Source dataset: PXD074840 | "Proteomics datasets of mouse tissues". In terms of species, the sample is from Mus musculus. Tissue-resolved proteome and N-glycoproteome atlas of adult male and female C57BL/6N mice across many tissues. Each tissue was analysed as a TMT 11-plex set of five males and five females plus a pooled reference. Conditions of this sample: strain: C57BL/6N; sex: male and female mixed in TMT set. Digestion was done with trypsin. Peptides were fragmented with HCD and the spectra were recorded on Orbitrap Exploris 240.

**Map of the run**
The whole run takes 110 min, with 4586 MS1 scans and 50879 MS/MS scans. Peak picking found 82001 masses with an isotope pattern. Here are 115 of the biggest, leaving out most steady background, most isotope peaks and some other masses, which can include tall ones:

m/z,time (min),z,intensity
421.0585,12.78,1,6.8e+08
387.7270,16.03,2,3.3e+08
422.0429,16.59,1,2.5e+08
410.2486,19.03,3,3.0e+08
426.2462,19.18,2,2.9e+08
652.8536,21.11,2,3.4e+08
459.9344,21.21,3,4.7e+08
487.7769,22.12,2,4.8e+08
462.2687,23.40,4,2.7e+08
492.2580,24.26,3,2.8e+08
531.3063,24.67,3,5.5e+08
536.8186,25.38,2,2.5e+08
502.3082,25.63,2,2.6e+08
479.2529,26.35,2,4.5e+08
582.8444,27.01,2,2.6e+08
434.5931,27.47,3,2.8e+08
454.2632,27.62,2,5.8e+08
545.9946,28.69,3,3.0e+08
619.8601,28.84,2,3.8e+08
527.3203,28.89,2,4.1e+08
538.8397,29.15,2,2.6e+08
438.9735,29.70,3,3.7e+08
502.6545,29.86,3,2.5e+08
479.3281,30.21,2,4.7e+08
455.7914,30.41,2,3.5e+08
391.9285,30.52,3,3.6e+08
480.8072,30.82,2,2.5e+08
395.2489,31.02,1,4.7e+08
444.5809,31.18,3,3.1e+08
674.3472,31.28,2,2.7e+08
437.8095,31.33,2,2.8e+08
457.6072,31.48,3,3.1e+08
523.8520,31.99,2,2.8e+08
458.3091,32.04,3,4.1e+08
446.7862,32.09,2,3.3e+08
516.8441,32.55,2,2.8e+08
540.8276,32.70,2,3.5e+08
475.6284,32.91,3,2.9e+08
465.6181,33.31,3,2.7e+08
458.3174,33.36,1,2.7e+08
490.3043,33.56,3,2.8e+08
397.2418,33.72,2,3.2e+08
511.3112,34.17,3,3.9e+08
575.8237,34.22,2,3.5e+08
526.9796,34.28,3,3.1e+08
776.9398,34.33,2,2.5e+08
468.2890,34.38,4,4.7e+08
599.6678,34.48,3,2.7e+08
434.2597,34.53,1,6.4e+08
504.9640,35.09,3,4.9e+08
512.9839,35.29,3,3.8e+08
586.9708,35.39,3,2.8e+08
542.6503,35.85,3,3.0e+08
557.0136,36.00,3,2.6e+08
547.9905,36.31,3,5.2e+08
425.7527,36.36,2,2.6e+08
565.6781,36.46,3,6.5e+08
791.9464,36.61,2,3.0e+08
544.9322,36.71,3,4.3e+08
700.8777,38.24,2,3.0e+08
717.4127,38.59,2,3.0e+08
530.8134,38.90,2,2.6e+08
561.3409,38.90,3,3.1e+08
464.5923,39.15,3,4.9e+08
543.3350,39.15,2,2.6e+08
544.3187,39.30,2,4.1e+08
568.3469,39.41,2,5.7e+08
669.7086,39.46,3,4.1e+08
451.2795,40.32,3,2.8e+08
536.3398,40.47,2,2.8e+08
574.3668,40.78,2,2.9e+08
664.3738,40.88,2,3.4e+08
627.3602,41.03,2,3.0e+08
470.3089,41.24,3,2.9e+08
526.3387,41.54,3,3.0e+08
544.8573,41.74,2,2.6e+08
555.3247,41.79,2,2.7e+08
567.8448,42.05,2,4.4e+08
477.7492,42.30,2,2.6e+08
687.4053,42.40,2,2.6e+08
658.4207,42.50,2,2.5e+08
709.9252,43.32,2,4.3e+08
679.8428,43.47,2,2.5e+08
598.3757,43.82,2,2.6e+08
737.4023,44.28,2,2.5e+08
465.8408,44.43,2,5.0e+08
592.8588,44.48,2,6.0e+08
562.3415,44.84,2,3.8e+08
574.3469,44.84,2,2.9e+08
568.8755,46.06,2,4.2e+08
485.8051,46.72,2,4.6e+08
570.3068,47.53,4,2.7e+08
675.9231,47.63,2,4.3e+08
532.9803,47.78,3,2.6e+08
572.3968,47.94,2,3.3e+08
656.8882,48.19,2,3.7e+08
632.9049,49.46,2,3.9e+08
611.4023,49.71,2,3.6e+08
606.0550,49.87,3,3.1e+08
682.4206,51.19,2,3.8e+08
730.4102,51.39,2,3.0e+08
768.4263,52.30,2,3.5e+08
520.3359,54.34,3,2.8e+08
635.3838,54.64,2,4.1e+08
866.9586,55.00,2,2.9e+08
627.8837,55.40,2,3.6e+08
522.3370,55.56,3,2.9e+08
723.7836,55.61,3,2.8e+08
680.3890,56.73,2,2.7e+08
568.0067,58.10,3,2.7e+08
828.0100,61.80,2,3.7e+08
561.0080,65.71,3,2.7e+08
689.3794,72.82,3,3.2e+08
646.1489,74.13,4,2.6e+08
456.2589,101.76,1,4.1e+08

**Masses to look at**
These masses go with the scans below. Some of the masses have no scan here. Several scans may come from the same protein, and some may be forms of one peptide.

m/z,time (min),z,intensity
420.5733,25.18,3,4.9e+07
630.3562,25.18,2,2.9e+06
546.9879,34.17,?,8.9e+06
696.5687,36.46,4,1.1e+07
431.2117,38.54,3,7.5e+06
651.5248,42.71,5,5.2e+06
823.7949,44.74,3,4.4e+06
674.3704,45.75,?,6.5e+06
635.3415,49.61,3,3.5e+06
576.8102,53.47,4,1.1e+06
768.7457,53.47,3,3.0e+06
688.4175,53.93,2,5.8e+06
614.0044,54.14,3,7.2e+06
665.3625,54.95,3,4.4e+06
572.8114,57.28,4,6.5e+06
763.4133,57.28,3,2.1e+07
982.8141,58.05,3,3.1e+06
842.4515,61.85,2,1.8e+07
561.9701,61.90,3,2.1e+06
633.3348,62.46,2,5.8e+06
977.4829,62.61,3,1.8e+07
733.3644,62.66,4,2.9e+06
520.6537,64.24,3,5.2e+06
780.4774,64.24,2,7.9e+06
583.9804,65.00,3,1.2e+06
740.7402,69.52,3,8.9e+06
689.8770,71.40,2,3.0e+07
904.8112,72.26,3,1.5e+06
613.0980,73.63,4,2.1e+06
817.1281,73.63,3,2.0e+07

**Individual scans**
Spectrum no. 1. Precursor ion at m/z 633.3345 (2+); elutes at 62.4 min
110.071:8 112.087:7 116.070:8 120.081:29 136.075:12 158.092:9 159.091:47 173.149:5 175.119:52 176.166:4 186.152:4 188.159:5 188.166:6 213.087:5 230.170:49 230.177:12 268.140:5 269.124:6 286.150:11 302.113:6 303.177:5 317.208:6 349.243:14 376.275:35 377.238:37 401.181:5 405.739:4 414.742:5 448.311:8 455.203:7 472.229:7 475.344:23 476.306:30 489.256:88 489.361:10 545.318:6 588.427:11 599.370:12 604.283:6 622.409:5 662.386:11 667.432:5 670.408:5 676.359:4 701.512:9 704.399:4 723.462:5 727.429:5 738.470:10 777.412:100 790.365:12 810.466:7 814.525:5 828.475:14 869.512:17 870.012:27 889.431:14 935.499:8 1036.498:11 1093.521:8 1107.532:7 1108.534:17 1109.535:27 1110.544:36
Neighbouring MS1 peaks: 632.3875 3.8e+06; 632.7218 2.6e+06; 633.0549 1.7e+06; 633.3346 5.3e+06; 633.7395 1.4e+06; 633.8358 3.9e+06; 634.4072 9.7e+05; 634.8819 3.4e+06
Suggested sequence: (+229.16)-FVWDWQR
Estimated confidence: almost certain, 99%
From: Methanethiol oxidase (Selenbp1, P17563) (or a close relative)
Explained peaks: 175.119 [y1], 303.177 [y2], 489.256 [y3], 604.283 [y4], 790.365 [y5], 889.431 [y6], 377.238 [b1], 476.306 [b2], 662.386 [b3], 777.412 [b4], 158.092 [y1-NH3], 286.150 [y2-NH3], 472.229 [y3-NH3], 349.243 [a1], 448.311 [a2], 302.113 [internal-WD], 401.181 [internal-VWD], 112.087 [imm(R-NH3)], 120.081 [imm(F)], 159.091 [imm(W)], 230.170 [tag ion]

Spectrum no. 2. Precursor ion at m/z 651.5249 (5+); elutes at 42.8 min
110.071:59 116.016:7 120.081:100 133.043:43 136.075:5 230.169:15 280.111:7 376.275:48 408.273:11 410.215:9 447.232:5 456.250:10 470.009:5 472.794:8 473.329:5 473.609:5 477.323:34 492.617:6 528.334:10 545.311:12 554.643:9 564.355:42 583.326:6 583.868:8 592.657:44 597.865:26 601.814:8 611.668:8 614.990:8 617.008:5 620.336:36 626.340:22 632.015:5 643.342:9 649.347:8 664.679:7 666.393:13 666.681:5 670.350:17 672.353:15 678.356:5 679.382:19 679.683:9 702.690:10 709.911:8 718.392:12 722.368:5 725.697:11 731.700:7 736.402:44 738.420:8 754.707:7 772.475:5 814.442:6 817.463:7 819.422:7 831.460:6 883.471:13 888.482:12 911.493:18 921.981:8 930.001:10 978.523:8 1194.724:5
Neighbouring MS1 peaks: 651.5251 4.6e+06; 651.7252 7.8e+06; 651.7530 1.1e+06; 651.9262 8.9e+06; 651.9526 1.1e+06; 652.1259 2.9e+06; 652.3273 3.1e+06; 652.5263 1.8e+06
Suggested sequence: (+229.16)-LK(+229.16)DELHHSGWNTC(+57.02)SSC(+57.02)FGDSTK(+229.16)
Estimated confidence: almost certain, 99%
From: Methanethiol oxidase (Selenbp1, P17563) (or a close relative)
Explained peaks: 376.275 [y1], 477.323 [y2], 564.355 [y3], 679.382 [y4], 736.402 [y5], 883.471 [y6], 408.273 [b3²⁺], 472.794 [b4²⁺], 1194.724 [b6], 597.865 [b6²⁺], 666.393 [b7²⁺], 709.911 [b8²⁺], 473.609 [b8³⁺], 738.420 [b9²⁺], 492.617 [b9³⁺], 831.460 [b10²⁺], 554.643 [b10³⁺], 888.482 [b11²⁺], 592.657 [b11³⁺], 626.340 [b12³⁺], 679.683 [b13³⁺], 718.392 [y5-H2O], 930.001 [b12-H2O²⁺], 110.071 [imm(H)], 120.081 [imm(F)], 133.043 [imm(C(cam))], 230.169 [tag ion]

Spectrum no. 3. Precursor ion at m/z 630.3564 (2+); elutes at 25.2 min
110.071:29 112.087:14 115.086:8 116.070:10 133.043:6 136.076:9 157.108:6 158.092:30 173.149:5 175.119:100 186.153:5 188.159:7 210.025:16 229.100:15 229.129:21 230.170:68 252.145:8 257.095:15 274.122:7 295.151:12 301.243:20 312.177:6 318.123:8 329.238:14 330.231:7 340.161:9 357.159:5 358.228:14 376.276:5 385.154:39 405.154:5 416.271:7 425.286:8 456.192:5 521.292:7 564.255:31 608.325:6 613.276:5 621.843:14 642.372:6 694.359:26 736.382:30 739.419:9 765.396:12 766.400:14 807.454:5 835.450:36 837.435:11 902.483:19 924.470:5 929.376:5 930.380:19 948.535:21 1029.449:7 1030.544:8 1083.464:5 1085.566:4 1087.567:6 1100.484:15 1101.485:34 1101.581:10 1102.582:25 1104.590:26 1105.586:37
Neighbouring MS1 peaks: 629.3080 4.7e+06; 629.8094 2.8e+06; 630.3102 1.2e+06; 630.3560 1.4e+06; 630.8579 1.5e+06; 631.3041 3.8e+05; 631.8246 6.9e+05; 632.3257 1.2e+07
Suggested sequence: (+229.16)-QYSQVIHR
Estimated confidence: almost certain, 99%
From: Methanethiol oxidase (Selenbp1, P17563) (or a close relative)
Explained peaks: 175.119 [y1], 312.177 [y2], 739.419 [y6], 902.483 [y7], 358.228 [b1], 521.292 [b2], 608.325 [b3], 736.382 [b4], 835.450 [b5], 948.535 [b6], 157.108 [y1-H2O], 158.092 [y1-NH3], 295.151 [y2-NH3], 330.231 [a1], 807.454 [a5], 621.843 [parent-NH3²⁺], 110.071 [imm(H)], 112.087 [imm(R-NH3)], 136.076 [imm(Y)], 230.170 [tag ion]

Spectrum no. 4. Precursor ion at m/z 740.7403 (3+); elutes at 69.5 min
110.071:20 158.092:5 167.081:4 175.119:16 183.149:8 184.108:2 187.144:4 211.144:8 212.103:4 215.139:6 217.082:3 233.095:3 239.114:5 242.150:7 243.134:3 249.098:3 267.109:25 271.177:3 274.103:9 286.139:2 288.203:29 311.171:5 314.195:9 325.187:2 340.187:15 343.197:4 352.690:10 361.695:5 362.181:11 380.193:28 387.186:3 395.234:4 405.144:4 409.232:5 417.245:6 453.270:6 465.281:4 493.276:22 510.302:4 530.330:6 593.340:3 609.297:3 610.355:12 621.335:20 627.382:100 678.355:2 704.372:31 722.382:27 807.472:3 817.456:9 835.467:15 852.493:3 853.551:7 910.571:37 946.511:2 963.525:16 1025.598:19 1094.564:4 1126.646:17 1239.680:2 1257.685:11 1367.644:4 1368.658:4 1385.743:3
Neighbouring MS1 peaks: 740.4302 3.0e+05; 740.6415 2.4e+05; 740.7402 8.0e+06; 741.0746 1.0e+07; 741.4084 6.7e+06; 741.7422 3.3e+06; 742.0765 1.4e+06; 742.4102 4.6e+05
Suggested sequence: HEIIQTLQMTDGLIPLEIR
Estimated confidence: almost certain, 99%
From: Methanethiol oxidase (Selenbp1, P17563) (or a close relative)
Explained peaks: 175.119 [y1], 288.203 [y2], 417.245 [y3], 530.330 [y4], 627.382 [y5], 314.195 [y5²⁺], 853.551 [y7], 910.571 [y8], 1025.598 [y9], 1126.646 [y10], 1257.685 [y11], 1385.743 [y12], 267.109 [b2], 380.193 [b3], 493.276 [b4], 621.335 [b5], 311.171 [b5²⁺], 722.382 [b6], 361.695 [b6²⁺], 835.467 [b7], 963.525 [b8], 1094.564 [b9], 158.092 [y1-NH3], 271.177 [y2-NH3], 610.355 [y5-NH3], 1239.680 [y11-H2O], 249.098 [b2-H2O], 362.181 [b3-H2O], 704.372 [b6-H2O], 352.690 [b6-H2O²⁺], 817.456 [b7-H2O], 409.232 [b7-H2O²⁺], 239.114 [a2], 465.281 [a4], 593.340 [a5], 807.472 [a7], 183.149 [internal-IP-CO], 187.144 [internal-TL-CO], 211.144 [internal-IP], 215.139 [internal-TL], 217.082 [internal-TD], 233.095 [internal-MT], 242.150 [internal-IQ], 243.134 [internal-EI], 274.103 [internal-TDG], 286.139 [internal-DGL], 325.187 [internal-IQT-H2O], 340.187 [internal-PLE], 343.197 [internal-IQT], 387.186 [internal-TDGL], 405.144 [internal-MTDG], 453.270 [internal-IPLE], 110.071 [imm(H)]

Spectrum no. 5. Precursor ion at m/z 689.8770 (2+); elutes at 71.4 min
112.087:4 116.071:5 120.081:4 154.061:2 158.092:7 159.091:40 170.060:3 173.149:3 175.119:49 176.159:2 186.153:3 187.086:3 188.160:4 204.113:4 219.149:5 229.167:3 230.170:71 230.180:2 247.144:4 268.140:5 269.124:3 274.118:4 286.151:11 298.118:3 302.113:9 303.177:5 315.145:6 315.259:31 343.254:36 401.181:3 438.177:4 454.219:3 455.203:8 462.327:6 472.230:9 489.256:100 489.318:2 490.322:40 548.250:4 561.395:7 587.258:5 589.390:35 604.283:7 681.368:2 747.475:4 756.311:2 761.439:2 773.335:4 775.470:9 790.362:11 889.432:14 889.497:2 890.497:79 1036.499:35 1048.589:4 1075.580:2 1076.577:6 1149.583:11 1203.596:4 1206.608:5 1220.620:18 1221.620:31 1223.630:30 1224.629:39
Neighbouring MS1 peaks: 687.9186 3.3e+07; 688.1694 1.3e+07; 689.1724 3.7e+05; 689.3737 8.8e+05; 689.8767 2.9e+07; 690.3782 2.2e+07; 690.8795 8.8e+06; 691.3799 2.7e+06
Against scan 1, this peptide measures about 113.08 Da heavier. The peaks in common include scan 1's y1, y2, y3, y4, y5 and y6. Moved by the same mass: that scan's b1 to 490.322 (b2 here), b2 to 589.390 (b3 here), b3 to 775.470 (b4 here), b4 to 890.497 (b5 here).
Suggested sequence: (+229.16)-IFVWDWQR
Estimated confidence: almost certain, 99%
From: Methanethiol oxidase (Selenbp1, P17563) (or a close relative)
Explained peaks: 175.119 [y1], 303.177 [y2], 489.256 [y3], 604.283 [y4], 790.362 [y5], 889.432 [y6], 1036.499 [y7], 343.254 [b1], 490.322 [b2], 589.390 [b3], 775.470 [b4], 890.497 [b5], 1076.577 [b6], 158.092 [y1-NH3], 286.151 [y2-NH3], 472.230 [y3-NH3], 587.258 [y4-NH3], 773.335 [y5-NH3], 315.259 [a1], 462.327 [a2], 561.395 [a3], 747.475 [a4], 681.368 [parent-NH3²⁺], 219.149 [internal-FV-CO], 247.144 [internal-FV], 274.118 [internal-WD-CO], 302.113 [internal-WD], 315.145 [internal-WQ], 401.181 [internal-VWD], 548.250 [internal-FVWD], 112.087 [imm(R-NH3)], 120.081 [imm(F)], 159.091 [imm(W)], 230.170 [tag ion]

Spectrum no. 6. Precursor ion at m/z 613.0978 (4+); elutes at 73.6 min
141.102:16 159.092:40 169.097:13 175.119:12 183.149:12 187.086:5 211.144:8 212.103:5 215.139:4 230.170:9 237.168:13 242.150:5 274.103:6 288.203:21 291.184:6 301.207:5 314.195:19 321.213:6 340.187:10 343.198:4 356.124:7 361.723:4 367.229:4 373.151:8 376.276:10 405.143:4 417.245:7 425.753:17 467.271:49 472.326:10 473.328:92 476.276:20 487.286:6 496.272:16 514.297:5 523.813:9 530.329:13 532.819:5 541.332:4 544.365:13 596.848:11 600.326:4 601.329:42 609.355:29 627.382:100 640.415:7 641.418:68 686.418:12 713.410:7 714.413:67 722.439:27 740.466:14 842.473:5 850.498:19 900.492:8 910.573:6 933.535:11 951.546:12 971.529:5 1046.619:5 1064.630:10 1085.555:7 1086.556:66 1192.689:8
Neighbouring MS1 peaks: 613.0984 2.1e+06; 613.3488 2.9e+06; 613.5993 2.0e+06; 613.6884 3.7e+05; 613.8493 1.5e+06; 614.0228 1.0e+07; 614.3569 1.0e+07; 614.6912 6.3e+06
Relative to scan 4, this peptide measures about 229.16 Da heavier. The peaks in common include scan 4's y1, y2, y3, y4, y5, y5²⁺ and y8. Shifted by that mass, divided by the ion's charge: scan 4's b2 to 496.272, b3 to 609.355, b4 to 722.439, b5 to 850.498, b5²⁺ to 425.753.
Suggested sequence: (+229.16)-HEIIQTLQMTDGLIPLEIR
Estimated confidence: almost certain, 99%
From: Methanethiol oxidase (Selenbp1, P17563) (or a close relative)
Explained peaks: 175.119 [y1], 288.203 [y2], 417.245 [y3], 530.329 [y4], 627.382 [y5], 314.195 [y5²⁺], 740.466 [y6], 910.573 [y8], 367.229 [b1], 496.272 [b2], 609.355 [b3], 722.439 [b4], 361.723 [b4²⁺], 850.498 [b5], 425.753 [b5²⁺], 951.546 [b6], 476.276 [b6²⁺], 1064.630 [b7], 532.819 [b7²⁺], 1192.689 [b8], 596.848 [b8²⁺], 933.535 [b6-H2O], 467.271 [b6-H2O²⁺], 1046.619 [b7-H2O], 523.813 [b7-H2O²⁺], 183.149 [internal-IP-CO], 211.144 [internal-IP], 215.139 [internal-TL], 242.150 [internal-IQ], 274.103 [internal-TDG], 340.187 [internal-PLE], 343.198 [internal-IQT], 405.143 [internal-MTDG], 230.170 [tag ion]
Likely also present: (+229.16)-AWNIWADIPAPK(+229.16) (3+), giving 376.276 [y1], 473.328 [y2], 487.286 [b2], 544.365 [y3], 601.329 [b3], 641.418 [y4], 714.413 [b4], 900.492 [b5], 971.529 [b6], 1086.556 [b7]

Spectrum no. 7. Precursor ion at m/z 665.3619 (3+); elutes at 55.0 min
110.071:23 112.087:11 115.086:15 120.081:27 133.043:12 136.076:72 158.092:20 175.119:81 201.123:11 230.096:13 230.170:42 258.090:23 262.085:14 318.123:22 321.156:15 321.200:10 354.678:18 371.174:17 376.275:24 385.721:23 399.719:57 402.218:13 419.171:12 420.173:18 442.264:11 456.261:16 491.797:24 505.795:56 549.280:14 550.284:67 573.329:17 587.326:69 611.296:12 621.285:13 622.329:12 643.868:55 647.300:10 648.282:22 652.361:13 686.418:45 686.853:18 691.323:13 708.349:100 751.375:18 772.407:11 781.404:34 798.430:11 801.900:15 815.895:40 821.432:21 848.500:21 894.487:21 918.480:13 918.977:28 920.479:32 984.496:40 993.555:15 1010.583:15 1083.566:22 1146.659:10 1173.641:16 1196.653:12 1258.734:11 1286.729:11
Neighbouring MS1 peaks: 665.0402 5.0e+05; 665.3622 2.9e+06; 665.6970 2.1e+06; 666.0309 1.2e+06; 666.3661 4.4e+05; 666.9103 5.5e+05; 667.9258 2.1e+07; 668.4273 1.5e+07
Suggested sequence: (+229.16)-GPREEIVYLPC(+57.02)IYR
Estimated confidence: almost certain, 99%
From: Methanethiol oxidase (Selenbp1, P17563) (or a close relative)
Explained peaks: 175.119 [y1], 611.296 [y4], 708.349 [y5], 354.678 [y5²⁺], 821.432 [y6], 984.496 [y7], 1083.566 [y8], 1196.653 [y9], 798.430 [b5], 399.719 [b5²⁺], 456.261 [b6²⁺], 1010.583 [b7], 505.795 [b7²⁺], 1173.641 [b8], 587.326 [b8²⁺], 1286.729 [b9], 643.868 [b9²⁺], 772.407 [b11²⁺], 158.092 [y1-NH3], 321.156 [y2-NH3], 691.323 [y5-NH3], 652.361 [b4-NH3], 781.404 [b5-NH3], 894.487 [b6-NH3], 993.555 [b7-NH3], 1258.734 [a9], 230.096 [internal-PC(+57.02)-CO], 258.090 [internal-PC(+57.02)], 371.174 [internal-LPC(+57.02)], 112.087 [imm(R-NH3)], 133.043 [imm(C(cam))], 136.076 [imm(Y)], 230.170 [tag ion]

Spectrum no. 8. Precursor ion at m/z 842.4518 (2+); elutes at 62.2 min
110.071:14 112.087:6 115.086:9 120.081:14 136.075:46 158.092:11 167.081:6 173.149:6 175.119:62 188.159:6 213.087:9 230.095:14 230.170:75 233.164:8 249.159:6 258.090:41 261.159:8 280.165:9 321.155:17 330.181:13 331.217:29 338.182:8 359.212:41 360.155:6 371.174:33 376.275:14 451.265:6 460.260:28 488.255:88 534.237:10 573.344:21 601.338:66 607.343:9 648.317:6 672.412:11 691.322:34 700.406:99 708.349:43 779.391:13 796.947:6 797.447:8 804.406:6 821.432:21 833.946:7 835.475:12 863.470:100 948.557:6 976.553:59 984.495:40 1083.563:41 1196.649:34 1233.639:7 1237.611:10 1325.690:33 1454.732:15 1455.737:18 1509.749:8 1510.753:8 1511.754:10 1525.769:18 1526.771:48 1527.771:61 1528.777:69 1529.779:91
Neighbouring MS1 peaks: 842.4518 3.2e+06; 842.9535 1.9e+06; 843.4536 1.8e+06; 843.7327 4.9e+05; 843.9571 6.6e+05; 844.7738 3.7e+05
Against scan 7, this peptide measures about 310.17 Da lighter. Recurring here: that scan's y1, y5, y6, y7, y8 and y9. Shifted by that mass: that scan's b5 to 488.255 (b2 here), b7 to 700.406 (b4 here), b8 to 863.470 (b5 here), b9 to 976.553 (b6 here).
Suggested sequence: (+229.16)-EEIVYLPC(+57.02)IYR
Estimated confidence: almost certain, 99%
From: Methanethiol oxidase (Selenbp1, P17563) (or a close relative)
Explained peaks: 175.119 [y1], 338.182 [y2], 451.265 [y3], 708.349 [y5], 821.432 [y6], 984.495 [y7], 1083.563 [y8], 1196.649 [y9], 1325.690 [y10], 359.212 [b1], 488.255 [b2], 601.338 [b3], 700.406 [b4], 863.470 [b5], 976.553 [b6], 1233.639 [b8], 158.092 [y1-NH3], 321.155 [y2-NH3], 691.322 [y5-NH3], 804.406 [y6-NH3], 331.217 [a1], 460.260 [a2], 573.344 [a3], 672.412 [a4], 835.475 [a5], 948.557 [a6], 230.095 [internal-PC(+57.02)-CO], 258.090 [internal-PC(+57.02)], 371.174 [internal-LPC(+57.02)], 534.237 [internal-YLPC(+57.02)], 112.087 [imm(R-NH3)], 136.075 [imm(Y)], 230.170 [tag ion]

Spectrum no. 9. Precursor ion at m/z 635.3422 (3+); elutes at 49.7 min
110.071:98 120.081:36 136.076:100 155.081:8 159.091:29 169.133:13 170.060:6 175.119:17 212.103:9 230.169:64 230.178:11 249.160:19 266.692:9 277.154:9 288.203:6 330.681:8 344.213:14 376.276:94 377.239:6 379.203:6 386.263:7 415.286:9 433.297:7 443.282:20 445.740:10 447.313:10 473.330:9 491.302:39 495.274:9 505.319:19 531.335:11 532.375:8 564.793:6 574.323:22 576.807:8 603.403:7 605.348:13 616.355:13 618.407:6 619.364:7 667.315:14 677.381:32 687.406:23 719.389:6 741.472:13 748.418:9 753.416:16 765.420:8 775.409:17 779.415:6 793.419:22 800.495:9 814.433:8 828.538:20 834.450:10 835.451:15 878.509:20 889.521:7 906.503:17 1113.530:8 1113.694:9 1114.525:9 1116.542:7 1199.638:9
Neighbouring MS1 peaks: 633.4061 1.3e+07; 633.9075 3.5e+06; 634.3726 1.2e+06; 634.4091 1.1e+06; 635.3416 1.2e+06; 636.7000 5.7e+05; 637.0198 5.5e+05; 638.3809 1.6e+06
Suggested sequence: RLYATTSLYSAWDK(+229.16)
Estimated confidence: almost certain, 99%
From: Methanethiol oxidase (Selenbp1, P17563)
Explained peaks: 376.276 [y1], 491.302 [y2], 677.381 [y3], 748.418 [y4], 835.451 [y5], 793.419 [b7], 906.503 [b8], 330.681 [y3-NH3²⁺], 775.409 [b7-H2O], 765.420 [a7], 878.509 [a8], 136.076 [imm(Y)], 159.091 [imm(W)], 230.169 [tag ion]

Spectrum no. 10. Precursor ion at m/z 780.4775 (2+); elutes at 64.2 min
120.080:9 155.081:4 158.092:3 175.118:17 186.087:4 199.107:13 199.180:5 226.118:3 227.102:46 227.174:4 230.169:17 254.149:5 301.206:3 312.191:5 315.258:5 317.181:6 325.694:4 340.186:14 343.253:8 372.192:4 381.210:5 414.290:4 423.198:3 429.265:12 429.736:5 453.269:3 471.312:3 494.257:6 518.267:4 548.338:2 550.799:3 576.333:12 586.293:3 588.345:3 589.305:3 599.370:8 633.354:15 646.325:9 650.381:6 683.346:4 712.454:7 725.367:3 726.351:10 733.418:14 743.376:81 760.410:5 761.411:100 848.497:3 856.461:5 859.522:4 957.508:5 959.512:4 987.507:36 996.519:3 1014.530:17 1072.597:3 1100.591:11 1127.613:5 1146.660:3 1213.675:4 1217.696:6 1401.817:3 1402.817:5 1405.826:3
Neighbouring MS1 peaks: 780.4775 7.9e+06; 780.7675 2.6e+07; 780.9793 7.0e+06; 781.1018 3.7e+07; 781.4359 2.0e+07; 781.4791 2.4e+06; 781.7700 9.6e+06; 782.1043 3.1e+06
Suggested sequence: (+229.16)-LAGQIFLGGSIVR
Estimated confidence: highly likely, 90%
From: Methanethiol oxidase (Selenbp1, P17563)
Explained peaks: 175.118 [y1], 588.345 [y6], 848.497 [y8], 1146.660 [y11], 1217.696 [y12], 343.253 [b1], 414.290 [b2], 471.312 [b3], 599.370 [b4], 712.454 [b5], 859.522 [b6], 158.092 [y1-NH3], 315.258 [a1], 120.080 [imm(F)], 230.169 [tag ion]

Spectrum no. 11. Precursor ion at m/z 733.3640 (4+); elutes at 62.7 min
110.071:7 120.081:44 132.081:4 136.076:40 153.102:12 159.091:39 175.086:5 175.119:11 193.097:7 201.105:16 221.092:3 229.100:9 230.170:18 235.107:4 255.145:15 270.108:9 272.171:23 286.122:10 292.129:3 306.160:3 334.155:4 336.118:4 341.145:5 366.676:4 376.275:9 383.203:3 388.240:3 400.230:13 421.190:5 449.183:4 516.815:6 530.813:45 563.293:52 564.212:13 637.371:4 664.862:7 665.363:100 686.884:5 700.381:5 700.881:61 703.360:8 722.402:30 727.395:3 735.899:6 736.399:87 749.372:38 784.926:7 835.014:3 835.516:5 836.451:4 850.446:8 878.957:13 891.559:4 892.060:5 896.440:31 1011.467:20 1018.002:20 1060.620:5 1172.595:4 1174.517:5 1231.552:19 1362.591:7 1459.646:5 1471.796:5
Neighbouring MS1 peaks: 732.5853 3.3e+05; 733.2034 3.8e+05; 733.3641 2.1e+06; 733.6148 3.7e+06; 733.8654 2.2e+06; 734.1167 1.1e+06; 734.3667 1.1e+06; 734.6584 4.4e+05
Suggested sequence: (+229.16)-GTWEK(+229.16)PGDAAPMGYDFWYQPR
Estimated confidence: almost certain, 99%
From: Methanethiol oxidase (Selenbp1, P17563)
Explained peaks: 175.119 [y1], 272.171 [y2], 400.230 [y3], 563.293 [y4], 749.372 [y5], 896.440 [y6], 1011.467 [y7], 1231.552 [y9], 1362.591 [y10], 1459.646 [y11], 388.240 [b2], 703.360 [b4], 1060.620 [b5], 530.813 [b5²⁺], 665.363 [b8²⁺], 700.881 [b9²⁺], 1471.796 [b10], 736.399 [b10²⁺], 784.926 [b11²⁺], 850.446 [b12²⁺], 878.957 [b13²⁺], 1018.002 [b15²⁺], 255.145 [y2-NH3], 383.203 [y3-NH3], 366.676 [y5-NH3²⁺], 727.395 [b10-H2O²⁺], 193.097 [internal-GY-CO], 201.105 [internal-PM-CO], 221.092 [internal-GY], 229.100 [internal-PM], 270.108 [internal-PGD], 286.122 [internal-PMG], 292.129 [internal-YQ], 306.160 [internal-FW-CO], 334.155 [internal-FW], 336.118 [internal-GYD], 341.145 [internal-PGDA], 449.183 [internal-DFW], 564.212 [internal-PMGYD], 120.081 [imm(F)], 136.076 [imm(Y)], 159.091 [imm(W)], 230.170 [tag ion]

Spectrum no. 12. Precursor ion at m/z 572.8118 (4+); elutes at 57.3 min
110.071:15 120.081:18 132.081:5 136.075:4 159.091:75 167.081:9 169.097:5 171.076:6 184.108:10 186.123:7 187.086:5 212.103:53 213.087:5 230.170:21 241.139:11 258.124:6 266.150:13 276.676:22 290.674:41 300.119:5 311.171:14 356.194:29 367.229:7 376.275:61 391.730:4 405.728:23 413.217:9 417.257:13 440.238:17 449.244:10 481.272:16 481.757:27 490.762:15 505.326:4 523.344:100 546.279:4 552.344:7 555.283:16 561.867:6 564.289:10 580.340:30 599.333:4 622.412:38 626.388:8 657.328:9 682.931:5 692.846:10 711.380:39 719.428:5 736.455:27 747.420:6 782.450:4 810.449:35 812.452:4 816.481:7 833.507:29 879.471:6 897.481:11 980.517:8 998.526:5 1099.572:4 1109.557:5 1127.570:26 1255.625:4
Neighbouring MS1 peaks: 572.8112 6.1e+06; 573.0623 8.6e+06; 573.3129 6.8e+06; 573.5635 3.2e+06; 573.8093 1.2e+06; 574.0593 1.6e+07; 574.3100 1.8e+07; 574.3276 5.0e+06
Suggested sequence: (+229.16)-HNVMVSTEWAAPNVFK(+229.16)
Estimated confidence: almost certain, 99%
From: Methanethiol oxidase (Selenbp1, P17563) (or a close relative)
Explained peaks: 376.275 [y1], 523.344 [y2], 622.412 [y3], 736.455 [y4], 833.507 [y5], 417.257 [y5²⁺], 367.229 [b1], 481.272 [b2], 241.139 [b2²⁺], 580.340 [b3], 290.674 [b3²⁺], 711.380 [b4], 356.194 [b4²⁺], 810.449 [b5], 405.728 [b5²⁺], 897.481 [b6], 449.244 [b6²⁺], 998.526 [b7], 1127.570 [b8], 564.289 [b8²⁺], 657.328 [b9²⁺], 692.846 [b10²⁺], 719.428 [y4-NH3], 816.481 [y5-NH3], 879.471 [b6-H2O], 440.238 [b6-H2O²⁺], 980.517 [b7-H2O], 490.762 [b7-H2O²⁺], 1109.557 [b8-H2O], 555.283 [b8-H2O²⁺], 552.344 [a3], 782.450 [a5], 1099.572 [a8], 169.097 [internal-AP], 184.108 [internal-PN-CO], 212.103 [internal-PN], 258.124 [internal-WA], 311.171 [internal-PNV], 110.071 [imm(H)], 120.081 [imm(F)], 159.091 [imm(W)], 230.170 [tag ion]

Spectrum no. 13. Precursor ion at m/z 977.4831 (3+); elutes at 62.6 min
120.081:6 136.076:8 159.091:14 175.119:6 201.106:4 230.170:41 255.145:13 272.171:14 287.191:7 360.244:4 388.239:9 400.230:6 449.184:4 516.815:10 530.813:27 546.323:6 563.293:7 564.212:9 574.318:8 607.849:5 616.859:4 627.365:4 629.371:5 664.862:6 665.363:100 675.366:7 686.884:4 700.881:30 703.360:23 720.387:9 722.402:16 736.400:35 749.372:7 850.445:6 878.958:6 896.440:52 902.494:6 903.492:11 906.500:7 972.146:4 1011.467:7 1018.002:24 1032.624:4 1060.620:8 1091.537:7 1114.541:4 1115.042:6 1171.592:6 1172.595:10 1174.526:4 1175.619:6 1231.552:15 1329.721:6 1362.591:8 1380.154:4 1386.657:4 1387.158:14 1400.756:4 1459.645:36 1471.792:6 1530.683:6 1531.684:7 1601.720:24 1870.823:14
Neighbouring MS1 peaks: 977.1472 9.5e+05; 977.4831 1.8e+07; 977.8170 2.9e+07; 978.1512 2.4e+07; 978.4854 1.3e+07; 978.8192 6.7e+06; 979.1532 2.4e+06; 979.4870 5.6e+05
Same neutral mass as scan 11, in a different charge state and at about the same time. Shared peaks include scan 11's y3, y4, y5, y6, y7, y9, y10 and y11.
Suggested sequence: (+229.16)-GTWEK(+229.16)PGDAAPMGYDFWYQPR
Estimated confidence: almost certain, 99%
From: Methanethiol oxidase (Selenbp1, P17563)
Explained peaks: 175.119 [y1], 272.171 [y2], 400.230 [y3], 563.293 [y4], 749.372 [y5], 896.440 [y6], 1011.467 [y7], 1174.526 [y8], 1231.552 [y9], 1362.591 [y10], 1459.645 [y11], 1530.683 [y12], 1601.720 [y13], 1870.823 [y16], 1114.541 [y17²⁺], 287.191 [b1], 388.239 [b2], 574.318 [b3], 703.360 [b4], 1060.620 [b5], 530.813 [b5²⁺], 607.849 [b7²⁺], 1329.721 [b8], 665.363 [b8²⁺], 1400.756 [b9], 700.881 [b9²⁺], 1471.792 [b10], 736.400 [b10²⁺], 850.445 [b12²⁺], 878.958 [b13²⁺], 1018.002 [b15²⁺], 1091.537 [b16²⁺], 255.145 [y2-NH3], 360.244 [a2], 546.323 [a3], 675.366 [a4], 1032.624 [a5], 449.184 [internal-DFW], 564.212 [internal-PMGYD], 627.365 [internal-K(+229.16)PGD], 120.081 [imm(F)], 136.076 [imm(Y)], 159.091 [imm(W)], 230.170 [tag ion], 1115.042 [y17²⁺ iso1], 1531.684 [y12 iso1]

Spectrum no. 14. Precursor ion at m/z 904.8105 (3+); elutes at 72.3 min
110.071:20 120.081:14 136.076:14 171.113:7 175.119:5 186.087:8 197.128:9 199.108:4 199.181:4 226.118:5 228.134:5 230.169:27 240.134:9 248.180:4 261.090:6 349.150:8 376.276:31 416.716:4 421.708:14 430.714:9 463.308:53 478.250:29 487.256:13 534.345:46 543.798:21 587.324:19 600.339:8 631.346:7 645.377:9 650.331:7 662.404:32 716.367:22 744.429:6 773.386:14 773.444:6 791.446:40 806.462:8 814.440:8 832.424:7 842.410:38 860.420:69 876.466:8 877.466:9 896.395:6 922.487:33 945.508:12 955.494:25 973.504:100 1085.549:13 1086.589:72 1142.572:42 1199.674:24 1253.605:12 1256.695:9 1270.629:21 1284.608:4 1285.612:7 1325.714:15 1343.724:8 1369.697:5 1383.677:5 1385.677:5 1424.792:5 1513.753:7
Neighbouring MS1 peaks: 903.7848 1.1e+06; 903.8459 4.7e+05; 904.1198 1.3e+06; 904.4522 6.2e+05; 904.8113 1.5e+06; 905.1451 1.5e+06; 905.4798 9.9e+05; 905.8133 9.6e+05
Suggested sequence: (+229.16)-EEVEGSLLLGSVQGYMEQASK(+229.16)
Estimated confidence: almost certain, 99%
From: Apolipoprotein C-III (Apoc3, P33622)
Explained peaks: 376.276 [y1], 463.308 [y2], 534.345 [y3], 662.404 [y4], 791.446 [y5], 922.487 [y6], 1085.549 [y7], 1142.572 [y8], 1270.629 [y9], 1369.697 [y10], 1513.753 [y12], 587.324 [b3], 716.367 [b4], 773.386 [b5], 860.420 [b6], 973.504 [b7], 1086.589 [b8], 1199.674 [b9], 1256.695 [b10], 1343.724 [b11], 645.377 [y4-NH3], 1253.605 [y9-NH3], 842.410 [b6-H2O], 955.494 [b7-H2O], 1325.714 [b11-H2O], 1424.792 [b12-H2O], 832.424 [a6], 945.508 [a7], 171.113 [internal-LG], 186.087 [internal-QG], 228.134 [internal-VQ], 261.090 [internal-ME], 349.150 [internal-QGY], 136.076 [imm(Y)], 230.169 [tag ion]

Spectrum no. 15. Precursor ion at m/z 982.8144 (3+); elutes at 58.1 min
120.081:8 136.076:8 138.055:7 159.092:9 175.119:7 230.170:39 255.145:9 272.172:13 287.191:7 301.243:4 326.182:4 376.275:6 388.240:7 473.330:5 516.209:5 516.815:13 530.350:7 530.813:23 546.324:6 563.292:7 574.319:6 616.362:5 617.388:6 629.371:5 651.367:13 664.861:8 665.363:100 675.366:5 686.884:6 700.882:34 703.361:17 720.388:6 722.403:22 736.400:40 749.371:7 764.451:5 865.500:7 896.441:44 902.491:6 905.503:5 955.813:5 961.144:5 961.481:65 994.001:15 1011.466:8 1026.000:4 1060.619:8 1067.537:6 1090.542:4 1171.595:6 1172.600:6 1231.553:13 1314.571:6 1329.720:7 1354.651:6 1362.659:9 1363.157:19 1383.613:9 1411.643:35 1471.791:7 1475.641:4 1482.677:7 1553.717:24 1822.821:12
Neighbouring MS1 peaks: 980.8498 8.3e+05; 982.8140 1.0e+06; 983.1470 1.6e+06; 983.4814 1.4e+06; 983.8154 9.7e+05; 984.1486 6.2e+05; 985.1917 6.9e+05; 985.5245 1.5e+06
Compared with scan 13, the neutral mass is about 15.99 Da heavier. Shared peaks include scan 13's b10²⁺, y1, y2, y4, y5, y6, y7 and y9. Moved by the same mass, divided by the ion's charge: scan 13's b15²⁺ to 1026.000, y11 to 1475.641.
Suggested sequence: (+229.16)-GTWEK(+229.16)PGDAAPM(+15.99)GYDFWYQPR
Estimated confidence: almost certain, 99%
From: Methanethiol oxidase (Selenbp1, P17563)
Explained peaks: 175.119 [y1], 272.172 [y2], 563.292 [y4], 749.371 [y5], 896.441 [y6], 1011.466 [y7], 1231.553 [y9], 1475.641 [y11], 287.191 [b1], 388.240 [b2], 574.319 [b3], 703.361 [b4], 1060.619 [b5], 530.813 [b5²⁺], 1329.720 [b8], 665.363 [b8²⁺], 700.882 [b9²⁺], 1471.791 [b10], 736.400 [b10²⁺], 1026.000 [b15²⁺], 255.145 [y2-NH3], 1411.643 [y11-CH4SO], 1482.677 [y12-CH4SO], 1553.717 [y13-CH4SO], 1822.821 [y16-CH4SO], 546.324 [a3], 675.366 [a4], 961.481 [parent-CH4SO³⁺], 120.081 [imm(F)], 136.076 [imm(Y)], 159.092 [imm(W)], 230.170 [tag ion]

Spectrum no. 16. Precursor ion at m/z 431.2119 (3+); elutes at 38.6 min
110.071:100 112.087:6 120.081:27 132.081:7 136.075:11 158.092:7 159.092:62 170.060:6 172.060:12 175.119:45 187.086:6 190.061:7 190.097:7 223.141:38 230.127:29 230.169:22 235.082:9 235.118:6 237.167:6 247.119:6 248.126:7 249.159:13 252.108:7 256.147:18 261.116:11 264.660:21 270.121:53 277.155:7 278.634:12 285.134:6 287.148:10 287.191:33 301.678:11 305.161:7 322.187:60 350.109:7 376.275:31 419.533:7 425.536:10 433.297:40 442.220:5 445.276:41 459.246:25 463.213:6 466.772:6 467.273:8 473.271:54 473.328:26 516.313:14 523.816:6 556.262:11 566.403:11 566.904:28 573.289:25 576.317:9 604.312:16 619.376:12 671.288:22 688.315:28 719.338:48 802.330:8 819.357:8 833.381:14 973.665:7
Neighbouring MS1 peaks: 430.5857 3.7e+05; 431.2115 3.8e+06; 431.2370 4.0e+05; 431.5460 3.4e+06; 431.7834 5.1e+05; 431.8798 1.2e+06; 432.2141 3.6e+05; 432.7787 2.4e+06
Suggested sequence: (+229.16)-GWMDNHFR
Estimated confidence: almost certain, 99%
From: Apolipoprotein C-III (Apoc3, P33622)
Explained peaks: 175.119 [y1], 322.187 [y2], 459.246 [y3], 230.127 [y3²⁺], 573.289 [y4], 287.148 [y4²⁺], 688.315 [y5], 819.357 [y6], 287.191 [b1], 473.271 [b2], 604.312 [b3], 719.338 [b4], 833.381 [b5], 158.092 [y1-NH3], 305.161 [y2-NH3], 442.220 [y3-NH3], 556.262 [y4-NH3], 278.634 [y4-NH3²⁺], 671.288 [y5-NH3], 802.330 [y6-NH3], 445.276 [a2], 576.317 [a3], 425.536 [parent-NH3³⁺], 252.108 [internal-NH], 285.134 [internal-HF], 110.071 [imm(H)], 112.087 [imm(R-NH3)], 120.081 [imm(F)], 159.092 [imm(W)], 230.169 [tag ion]

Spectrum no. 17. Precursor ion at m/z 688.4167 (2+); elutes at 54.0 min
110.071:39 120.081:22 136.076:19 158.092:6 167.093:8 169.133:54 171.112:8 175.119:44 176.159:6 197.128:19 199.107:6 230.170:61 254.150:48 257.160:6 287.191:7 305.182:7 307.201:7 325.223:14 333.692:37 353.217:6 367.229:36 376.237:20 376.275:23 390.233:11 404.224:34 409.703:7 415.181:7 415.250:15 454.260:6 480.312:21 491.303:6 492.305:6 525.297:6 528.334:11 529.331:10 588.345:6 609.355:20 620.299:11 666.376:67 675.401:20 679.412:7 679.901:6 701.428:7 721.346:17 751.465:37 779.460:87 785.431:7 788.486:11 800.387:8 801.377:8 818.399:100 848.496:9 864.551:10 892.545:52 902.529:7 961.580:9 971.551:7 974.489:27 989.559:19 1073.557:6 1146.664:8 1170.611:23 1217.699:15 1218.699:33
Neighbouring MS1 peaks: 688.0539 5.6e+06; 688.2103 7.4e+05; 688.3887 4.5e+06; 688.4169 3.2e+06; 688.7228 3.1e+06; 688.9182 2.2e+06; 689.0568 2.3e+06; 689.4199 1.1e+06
Relative to scan 10, the neutral mass is about 184.12 Da lighter. Shared peaks include that scan's y1, y6 and y8. Shifted by that mass: that scan's b3 to 287.191 (b1 here), b4 to 415.250 (b2 here), b5 to 528.334 (b3 here), b6 to 675.401 (b4 here).
Suggested sequence: (+229.16)-GQIFLGGSIVR
Estimated confidence: almost certain, 99%
From: Methanethiol oxidase (Selenbp1, P17563) (or a close relative)
Explained peaks: 175.119 [y1], 588.345 [y6], 701.428 [y7], 848.496 [y8], 961.580 [y9], 287.191 [b1], 415.250 [b2], 528.334 [b3], 675.401 [b4], 788.486 [b5], 902.529 [b7], 989.559 [b8], 158.092 [y1-NH3], 257.160 [y2-NH3], 971.551 [b8-H2O], 679.412 [parent-H2O²⁺], 679.901 [parent-NH3²⁺], 120.081 [imm(F)], 230.170 [tag ion]

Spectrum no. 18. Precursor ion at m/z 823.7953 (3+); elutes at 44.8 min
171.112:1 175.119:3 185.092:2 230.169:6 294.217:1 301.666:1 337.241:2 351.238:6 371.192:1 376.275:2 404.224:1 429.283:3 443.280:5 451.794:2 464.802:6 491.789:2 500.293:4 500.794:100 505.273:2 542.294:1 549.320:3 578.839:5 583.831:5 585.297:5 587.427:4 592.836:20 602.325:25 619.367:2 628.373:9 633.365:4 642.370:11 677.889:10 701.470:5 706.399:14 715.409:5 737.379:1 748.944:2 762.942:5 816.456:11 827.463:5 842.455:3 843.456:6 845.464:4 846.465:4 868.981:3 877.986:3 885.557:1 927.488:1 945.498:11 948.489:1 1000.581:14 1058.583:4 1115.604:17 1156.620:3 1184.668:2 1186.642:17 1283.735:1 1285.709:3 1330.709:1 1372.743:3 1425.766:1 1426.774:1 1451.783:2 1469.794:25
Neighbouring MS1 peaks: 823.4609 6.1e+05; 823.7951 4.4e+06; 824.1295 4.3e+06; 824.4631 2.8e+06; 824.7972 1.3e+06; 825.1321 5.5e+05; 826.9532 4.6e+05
Suggested sequence: (+229.16)-K(+229.16)NPSDPSVAGLETIPTATGR
Estimated confidence: almost certain, 99%
From: Delta(14)-sterol reductase TM7SF2 (Tm7sf2, Q71KT5)
Explained peaks: 175.119 [y1], 404.224 [y4], 505.273 [y5], 602.325 [y6], 301.666 [y6²⁺], 715.409 [y7], 816.456 [y8], 945.498 [y9], 1058.583 [y10], 1115.604 [y11], 1186.642 [y12], 1285.709 [y13], 1372.743 [y14], 1469.794 [y15], 587.427 [b1], 294.217 [b1²⁺], 701.470 [b2], 351.238 [b2²⁺], 885.557 [b4], 443.280 [b4²⁺], 1000.581 [b5], 500.794 [b5²⁺], 549.320 [b6²⁺], 1184.668 [b7], 592.836 [b7²⁺], 1283.735 [b8], 642.370 [b8²⁺], 677.889 [b9²⁺], 706.399 [b10²⁺], 762.942 [b11²⁺], 827.463 [b12²⁺], 877.986 [b13²⁺], 585.297 [y6-NH3], 927.488 [y9-H2O], 1451.783 [y15-H2O], 491.789 [b5-H2O²⁺], 583.831 [b7-H2O²⁺], 633.365 [b8-H2O²⁺], 868.981 [b13-H2O²⁺], 171.112 [internal-VA], 185.092 [internal-PS], 371.192 [internal-AGLE], 230.169 [tag ion]

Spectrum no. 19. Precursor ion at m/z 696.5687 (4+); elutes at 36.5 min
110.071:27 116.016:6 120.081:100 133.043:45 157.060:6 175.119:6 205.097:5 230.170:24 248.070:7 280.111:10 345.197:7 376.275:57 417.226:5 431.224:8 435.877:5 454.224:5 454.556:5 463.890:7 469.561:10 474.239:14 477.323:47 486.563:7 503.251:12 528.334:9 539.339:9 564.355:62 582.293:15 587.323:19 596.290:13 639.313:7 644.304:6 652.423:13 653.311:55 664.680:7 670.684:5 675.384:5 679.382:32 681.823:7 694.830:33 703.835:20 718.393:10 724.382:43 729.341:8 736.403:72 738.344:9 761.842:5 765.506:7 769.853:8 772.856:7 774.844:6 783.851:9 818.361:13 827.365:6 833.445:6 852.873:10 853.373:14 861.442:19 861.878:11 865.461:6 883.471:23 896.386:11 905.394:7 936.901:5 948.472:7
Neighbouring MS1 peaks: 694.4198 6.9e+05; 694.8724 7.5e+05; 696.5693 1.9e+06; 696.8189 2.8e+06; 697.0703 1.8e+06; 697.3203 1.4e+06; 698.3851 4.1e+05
Relative to scan 2, this peptide measures about 470.34 Da lighter. Shared peaks include scan 2's y1, y2, y3, y4, y5 and y6. Shifted by that mass, divided by the ion's charge: that scan's b6 to 724.382 (b4 here), b7²⁺ to 431.224 (b5²⁺ here), b9²⁺ to 503.251 (b7²⁺ here), b10²⁺ to 596.290 (b8²⁺ here), b11²⁺ to 653.311 (b9²⁺ here).
Suggested sequence: (+229.16)-DELHHSGWNTC(+57.02)SSC(+57.02)FGDSTK(+229.16)
Estimated confidence: almost certain, 99%
From: Methanethiol oxidase (Selenbp1, P17563) (or a close relative)
Explained peaks: 376.275 [y1], 477.323 [y2], 564.355 [y3], 679.382 [y4], 736.403 [y5], 883.471 [y6], 345.197 [b1], 474.239 [b2], 587.323 [b3], 724.382 [b4], 861.442 [b5], 431.224 [b5²⁺], 948.472 [b6], 503.251 [b7²⁺], 596.290 [b8²⁺], 653.311 [b9²⁺], 435.877 [b9³⁺], 703.835 [b10²⁺], 469.561 [b10³⁺], 783.851 [b11²⁺], 827.365 [b12²⁺], 718.393 [y5-H2O], 865.461 [y6-H2O], 644.304 [b9-H2O²⁺], 694.830 [b10-H2O²⁺], 774.844 [b11-H2O²⁺], 818.361 [b12-H2O²⁺], 861.878 [b13-H2O²⁺], 833.445 [a5], 205.097 [internal-FG], 248.070 [internal-C(+57.02)S], 110.071 [imm(H)], 120.081 [imm(F)], 133.043 [imm(C(cam))], 230.170 [tag ion]

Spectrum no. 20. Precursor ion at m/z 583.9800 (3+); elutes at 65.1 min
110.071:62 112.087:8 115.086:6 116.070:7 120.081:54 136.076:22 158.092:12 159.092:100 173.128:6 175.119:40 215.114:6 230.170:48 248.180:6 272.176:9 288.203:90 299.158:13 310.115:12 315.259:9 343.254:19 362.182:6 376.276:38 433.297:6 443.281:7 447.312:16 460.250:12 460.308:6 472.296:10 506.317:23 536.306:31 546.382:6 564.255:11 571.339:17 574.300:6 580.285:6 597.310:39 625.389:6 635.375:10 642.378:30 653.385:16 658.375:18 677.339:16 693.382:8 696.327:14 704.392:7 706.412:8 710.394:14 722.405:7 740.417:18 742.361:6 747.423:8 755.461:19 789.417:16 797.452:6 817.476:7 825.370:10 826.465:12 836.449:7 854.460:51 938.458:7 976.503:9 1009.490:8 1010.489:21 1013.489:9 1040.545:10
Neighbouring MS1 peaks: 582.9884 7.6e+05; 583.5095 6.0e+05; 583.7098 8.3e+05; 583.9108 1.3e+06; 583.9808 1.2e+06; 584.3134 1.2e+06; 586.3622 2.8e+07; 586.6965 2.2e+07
Suggested sequence: (+229.16)-LYFSNWLHGDIR
Estimated confidence: almost certain, 99%
From: Methanethiol oxidase (Selenbp1, P17563) (or a close relative)
Explained peaks: 175.119 [y1], 288.203 [y2], 460.250 [y4], 597.310 [y5], 299.158 [y5²⁺], 710.394 [y6], 343.254 [b1], 506.317 [b2], 653.385 [b3], 740.417 [b4], 854.460 [b5], 1040.545 [b6], 158.092 [y1-NH3], 580.285 [y5-NH3], 635.375 [b3-H2O], 722.405 [b4-H2O], 836.449 [b5-H2O], 315.259 [a1], 625.389 [a3], 826.465 [a5], 310.115 [internal-HGD], 110.071 [imm(H)], 112.087 [imm(R-NH3)], 120.081 [imm(F)], 136.076 [imm(Y)], 159.092 [imm(W)], 230.170 [tag ion]

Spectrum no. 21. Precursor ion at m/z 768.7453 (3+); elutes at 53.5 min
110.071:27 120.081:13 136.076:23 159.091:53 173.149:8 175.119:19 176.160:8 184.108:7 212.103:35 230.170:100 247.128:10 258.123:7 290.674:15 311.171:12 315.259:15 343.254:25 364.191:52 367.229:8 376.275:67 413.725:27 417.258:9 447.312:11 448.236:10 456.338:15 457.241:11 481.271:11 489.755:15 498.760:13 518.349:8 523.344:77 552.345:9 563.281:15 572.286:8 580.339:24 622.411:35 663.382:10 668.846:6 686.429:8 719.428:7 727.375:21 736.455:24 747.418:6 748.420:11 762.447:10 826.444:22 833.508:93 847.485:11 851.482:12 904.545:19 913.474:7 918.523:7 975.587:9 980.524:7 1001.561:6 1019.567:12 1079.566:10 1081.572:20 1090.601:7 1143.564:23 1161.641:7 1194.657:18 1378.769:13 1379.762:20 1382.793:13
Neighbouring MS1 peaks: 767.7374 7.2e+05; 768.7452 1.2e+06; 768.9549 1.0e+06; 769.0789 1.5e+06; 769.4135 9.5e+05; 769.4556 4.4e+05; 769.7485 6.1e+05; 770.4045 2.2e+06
Compared with scan 12, the neutral mass is about 16.00 Da heavier. Shared peaks include that scan's b3, b3²⁺, y1, y2, y3, y4, y5 and y5²⁺. Moved by the same mass, divided by the ion's charge: scan 12's b4 to 727.375, b4²⁺ to 364.191, b5 to 826.444, b5²⁺ to 413.725, b6 to 913.474.
Suggested sequence: (+229.16)-HNVM(+15.99)VSTEWAAPNVFK(+229.16)
Estimated confidence: almost certain, 99%
From: Methanethiol oxidase (Selenbp1, P17563) (or a close relative)
Explained peaks: 376.275 [y1], 523.344 [y2], 622.411 [y3], 736.455 [y4], 833.508 [y5], 417.258 [y5²⁺], 904.545 [y6], 975.587 [y7], 367.229 [b1], 481.271 [b2], 580.339 [b3], 290.674 [b3²⁺], 727.375 [b4], 364.191 [b4²⁺], 826.444 [b5], 413.725 [b5²⁺], 913.474 [b6], 457.241 [b6²⁺], 1143.564 [b8], 572.286 [b8²⁺], 719.428 [y4-NH3], 663.382 [b4-CH4SO], 762.447 [b5-CH4SO], 448.236 [b6-H2O²⁺], 498.760 [b7-H2O²⁺], 1079.566 [b8-CH4SO], 563.281 [b8-H2O²⁺], 552.345 [a3], 184.108 [internal-PN-CO], 212.103 [internal-PN], 258.123 [internal-WA], 311.171 [internal-PNV], 110.071 [imm(H)], 120.081 [imm(F)], 159.091 [imm(W)], 230.170 [tag ion]
Likely also present: (+229.16)-IITEGFEAAK(+229.16) (2+), giving 447.312 [y2], 456.338 [b2], 518.349 [y3], 686.429 [b4], 851.482 [y6], 980.524 [y7], 1019.567 [b7], 1081.572 [y8], 1090.601 [b8], 1161.641 [b9], 1194.657 [y9]

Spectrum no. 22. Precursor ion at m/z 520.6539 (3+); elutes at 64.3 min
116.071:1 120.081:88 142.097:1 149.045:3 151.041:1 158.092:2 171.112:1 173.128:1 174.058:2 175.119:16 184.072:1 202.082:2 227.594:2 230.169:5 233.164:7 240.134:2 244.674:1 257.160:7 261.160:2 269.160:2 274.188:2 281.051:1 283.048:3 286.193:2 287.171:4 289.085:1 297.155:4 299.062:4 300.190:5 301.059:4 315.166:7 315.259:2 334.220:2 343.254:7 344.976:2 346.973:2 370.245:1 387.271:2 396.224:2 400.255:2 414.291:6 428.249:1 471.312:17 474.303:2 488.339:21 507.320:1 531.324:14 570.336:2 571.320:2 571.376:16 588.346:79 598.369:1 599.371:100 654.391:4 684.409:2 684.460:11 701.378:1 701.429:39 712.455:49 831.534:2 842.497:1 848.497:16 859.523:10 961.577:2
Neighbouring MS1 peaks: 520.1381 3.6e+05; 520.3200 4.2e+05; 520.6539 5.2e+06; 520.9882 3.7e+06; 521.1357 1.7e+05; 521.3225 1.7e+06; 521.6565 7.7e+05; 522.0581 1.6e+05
The same neutral mass as scan 10, in a different charge state and at about the same time. The peaks in common include that scan's b2, b3, b4, b5, b6, y1, y6 and y8.
Suggested sequence: (+229.16)-LAGQIFLGGSIVR
Estimated confidence: almost certain, 99%
From: Methanethiol oxidase (Selenbp1, P17563)
Explained peaks: 175.119 [y1], 274.188 [y2], 387.271 [y3], 474.303 [y4], 531.324 [y5], 588.346 [y6], 701.429 [y7], 848.497 [y8], 961.577 [y9], 343.254 [b1], 414.291 [b2], 471.312 [b3], 599.371 [b4], 712.455 [b5], 859.523 [b6], 158.092 [y1-NH3], 257.160 [y2-NH3], 370.245 [y3-NH3], 570.336 [y6-H2O], 571.320 [y6-NH3], 684.409 [y7-NH3], 842.497 [b6-NH3], 315.259 [a1], 571.376 [a4], 684.460 [a5], 831.534 [a6], 171.112 [internal-LG], 184.072 [internal-GGS-H2O], 202.082 [internal-GGS], 233.164 [internal-IF-CO], 261.160 [internal-IF], 300.190 [internal-SIV], 315.166 [internal-LGGS], 120.081 [imm(F)], 230.169 [tag ion]

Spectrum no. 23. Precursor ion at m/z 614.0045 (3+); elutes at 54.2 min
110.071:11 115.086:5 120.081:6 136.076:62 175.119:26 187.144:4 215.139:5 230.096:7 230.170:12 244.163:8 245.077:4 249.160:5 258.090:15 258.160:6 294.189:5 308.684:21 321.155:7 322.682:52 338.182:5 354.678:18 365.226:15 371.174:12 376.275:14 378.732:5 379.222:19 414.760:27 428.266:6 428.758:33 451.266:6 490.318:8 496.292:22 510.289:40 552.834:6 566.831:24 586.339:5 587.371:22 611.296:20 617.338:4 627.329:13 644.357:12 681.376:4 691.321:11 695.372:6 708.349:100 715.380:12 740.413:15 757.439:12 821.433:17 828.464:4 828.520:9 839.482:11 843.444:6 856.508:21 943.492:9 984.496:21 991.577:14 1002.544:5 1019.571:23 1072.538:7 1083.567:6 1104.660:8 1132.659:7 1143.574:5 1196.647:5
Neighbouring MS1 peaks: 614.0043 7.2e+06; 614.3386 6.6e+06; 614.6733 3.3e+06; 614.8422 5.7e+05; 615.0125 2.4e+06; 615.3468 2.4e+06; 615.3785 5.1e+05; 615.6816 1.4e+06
Against scan 7, the neutral mass is about 154.07 Da lighter. Shared peaks include that scan's y1, y4, y5, y5²⁺, y6, y7, y8 and y9. Moved by the same mass, divided by the ion's charge: that scan's b5 to 644.357 (b3 here), b5²⁺ to 322.682 (b3²⁺ here), b6²⁺ to 379.222 (b4²⁺ here), b7 to 856.508 (b5 here), b7²⁺ to 428.758 (b5²⁺ here).
Suggested sequence: (+229.16)-REEIVYLPC(+57.02)IYR
Estimated confidence: almost certain, 99%
From: Methanethiol oxidase (Selenbp1, P17563) (or a close relative)
Explained peaks: 175.119 [y1], 338.182 [y2], 451.266 [y3], 611.296 [y4], 708.349 [y5], 354.678 [y5²⁺], 821.433 [y6], 984.496 [y7], 1083.567 [y8], 1196.647 [y9], 258.160 [b2²⁺], 644.357 [b3], 322.682 [b3²⁺], 757.439 [b4], 379.222 [b4²⁺], 856.508 [b5], 428.758 [b5²⁺], 1019.571 [b6], 510.289 [b6²⁺], 1132.659 [b7], 566.831 [b7²⁺], 695.372 [b9²⁺], 321.155 [y2-NH3], 691.321 [y5-NH3], 627.329 [b3-NH3], 740.413 [b4-NH3], 839.482 [b5-NH3], 1002.544 [b6-NH3], 991.577 [a6], 1104.660 [a7], 230.096 [internal-PC(+57.02)-CO], 258.090 [internal-PC(+57.02)], 371.174 [internal-LPC(+57.02)], 136.076 [imm(Y)], 230.170 [tag ion]

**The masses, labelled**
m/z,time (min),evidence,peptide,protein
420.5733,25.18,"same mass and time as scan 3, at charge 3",(+229.16)-QYSQVIHR,Selenbp1 (or a close relative)
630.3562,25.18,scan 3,(+229.16)-QYSQVIHR,Selenbp1 (or a close relative)
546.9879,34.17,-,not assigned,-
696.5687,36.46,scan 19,(+229.16)-DELHHSGWNTC(+57.02)SSC(+57.02)FGDSTK(+229.16),Selenbp1 (or a close relative)
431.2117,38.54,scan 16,(+229.16)-GWMDNHFR,Apoc3
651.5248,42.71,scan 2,(+229.16)-LK(+229.16)DELHHSGWNTC(+57.02)SSC(+57.02)FGDSTK(+229.16),Selenbp1 (or a close relative)
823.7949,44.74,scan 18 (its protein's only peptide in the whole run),(+229.16)-K(+229.16)NPSDPSVAGLETIPTATGR,Tm7sf2 (rests on one peptide)
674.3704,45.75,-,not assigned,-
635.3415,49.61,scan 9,RLYATTSLYSAWDK(+229.16),Selenbp1
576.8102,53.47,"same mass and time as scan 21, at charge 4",(+229.16)-HNVM(+15.99)VSTEWAAPNVFK(+229.16),Selenbp1 (or a close relative)
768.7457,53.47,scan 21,(+229.16)-HNVM(+15.99)VSTEWAAPNVFK(+229.16),Selenbp1 (or a close relative)
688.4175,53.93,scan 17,(+229.16)-GQIFLGGSIVR,Selenbp1 (or a close relative)
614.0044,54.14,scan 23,(+229.16)-REEIVYLPC(+57.02)IYR,Selenbp1 (or a close relative)
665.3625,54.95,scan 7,(+229.16)-GPREEIVYLPC(+57.02)IYR,Selenbp1 (or a close relative)
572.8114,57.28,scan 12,(+229.16)-HNVMVSTEWAAPNVFK(+229.16),Selenbp1 (or a close relative)
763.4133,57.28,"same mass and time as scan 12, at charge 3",(+229.16)-HNVMVSTEWAAPNVFK(+229.16),Selenbp1 (or a close relative)
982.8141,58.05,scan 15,(+229.16)-GTWEK(+229.16)PGDAAPM(+15.99)GYDFWYQPR,Selenbp1
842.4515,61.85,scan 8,(+229.16)-EEIVYLPC(+57.02)IYR,Selenbp1 (or a close relative)
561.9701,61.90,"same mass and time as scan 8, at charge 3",(+229.16)-EEIVYLPC(+57.02)IYR,Selenbp1 (or a close relative)
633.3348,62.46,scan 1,(+229.16)-FVWDWQR,Selenbp1 (or a close relative)
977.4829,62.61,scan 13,(+229.16)-GTWEK(+229.16)PGDAAPMGYDFWYQPR,Selenbp1
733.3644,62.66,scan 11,(+229.16)-GTWEK(+229.16)PGDAAPMGYDFWYQPR,Selenbp1
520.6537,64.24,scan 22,(+229.16)-LAGQIFLGGSIVR,Selenbp1
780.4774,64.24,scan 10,(+229.16)-LAGQIFLGGSIVR,Selenbp1
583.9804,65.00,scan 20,(+229.16)-LYFSNWLHGDIR,Selenbp1 (or a close relative)
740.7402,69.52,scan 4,HEIIQTLQMTDGLIPLEIR,Selenbp1 (or a close relative)
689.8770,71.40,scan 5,(+229.16)-IFVWDWQR,Selenbp1 (or a close relative)
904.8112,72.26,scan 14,(+229.16)-EEVEGSLLLGSVQGYMEQASK(+229.16),Apoc3
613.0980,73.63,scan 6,(+229.16)-HEIIQTLQMTDGLIPLEIR,Selenbp1 (or a close relative)
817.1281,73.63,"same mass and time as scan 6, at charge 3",(+229.16)-HEIIQTLQMTDGLIPLEIR,Selenbp1 (or a close relative)

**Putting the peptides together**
- Scans 1, 2, 3, 4, 5, 6, 7, 8, 9, 10, 11, 12, 13, 15, 17, 19, 20, 21, 22 and 23: 15 peptides of Methanethiol oxidase (Selenbp1, P17563). These scans cover residues 21-34, 55-62, 68-89, 175-211, 228-254, 322-333, 345-357 and 398-411 of its 472 residues. 12 of the peptides could also come from a close relative.
- Scans 14 and 16: 2 peptides of Apolipoprotein C-III (Apoc3, P33622). These scans cover residues 21-41 and 61-68 of its 99 residues.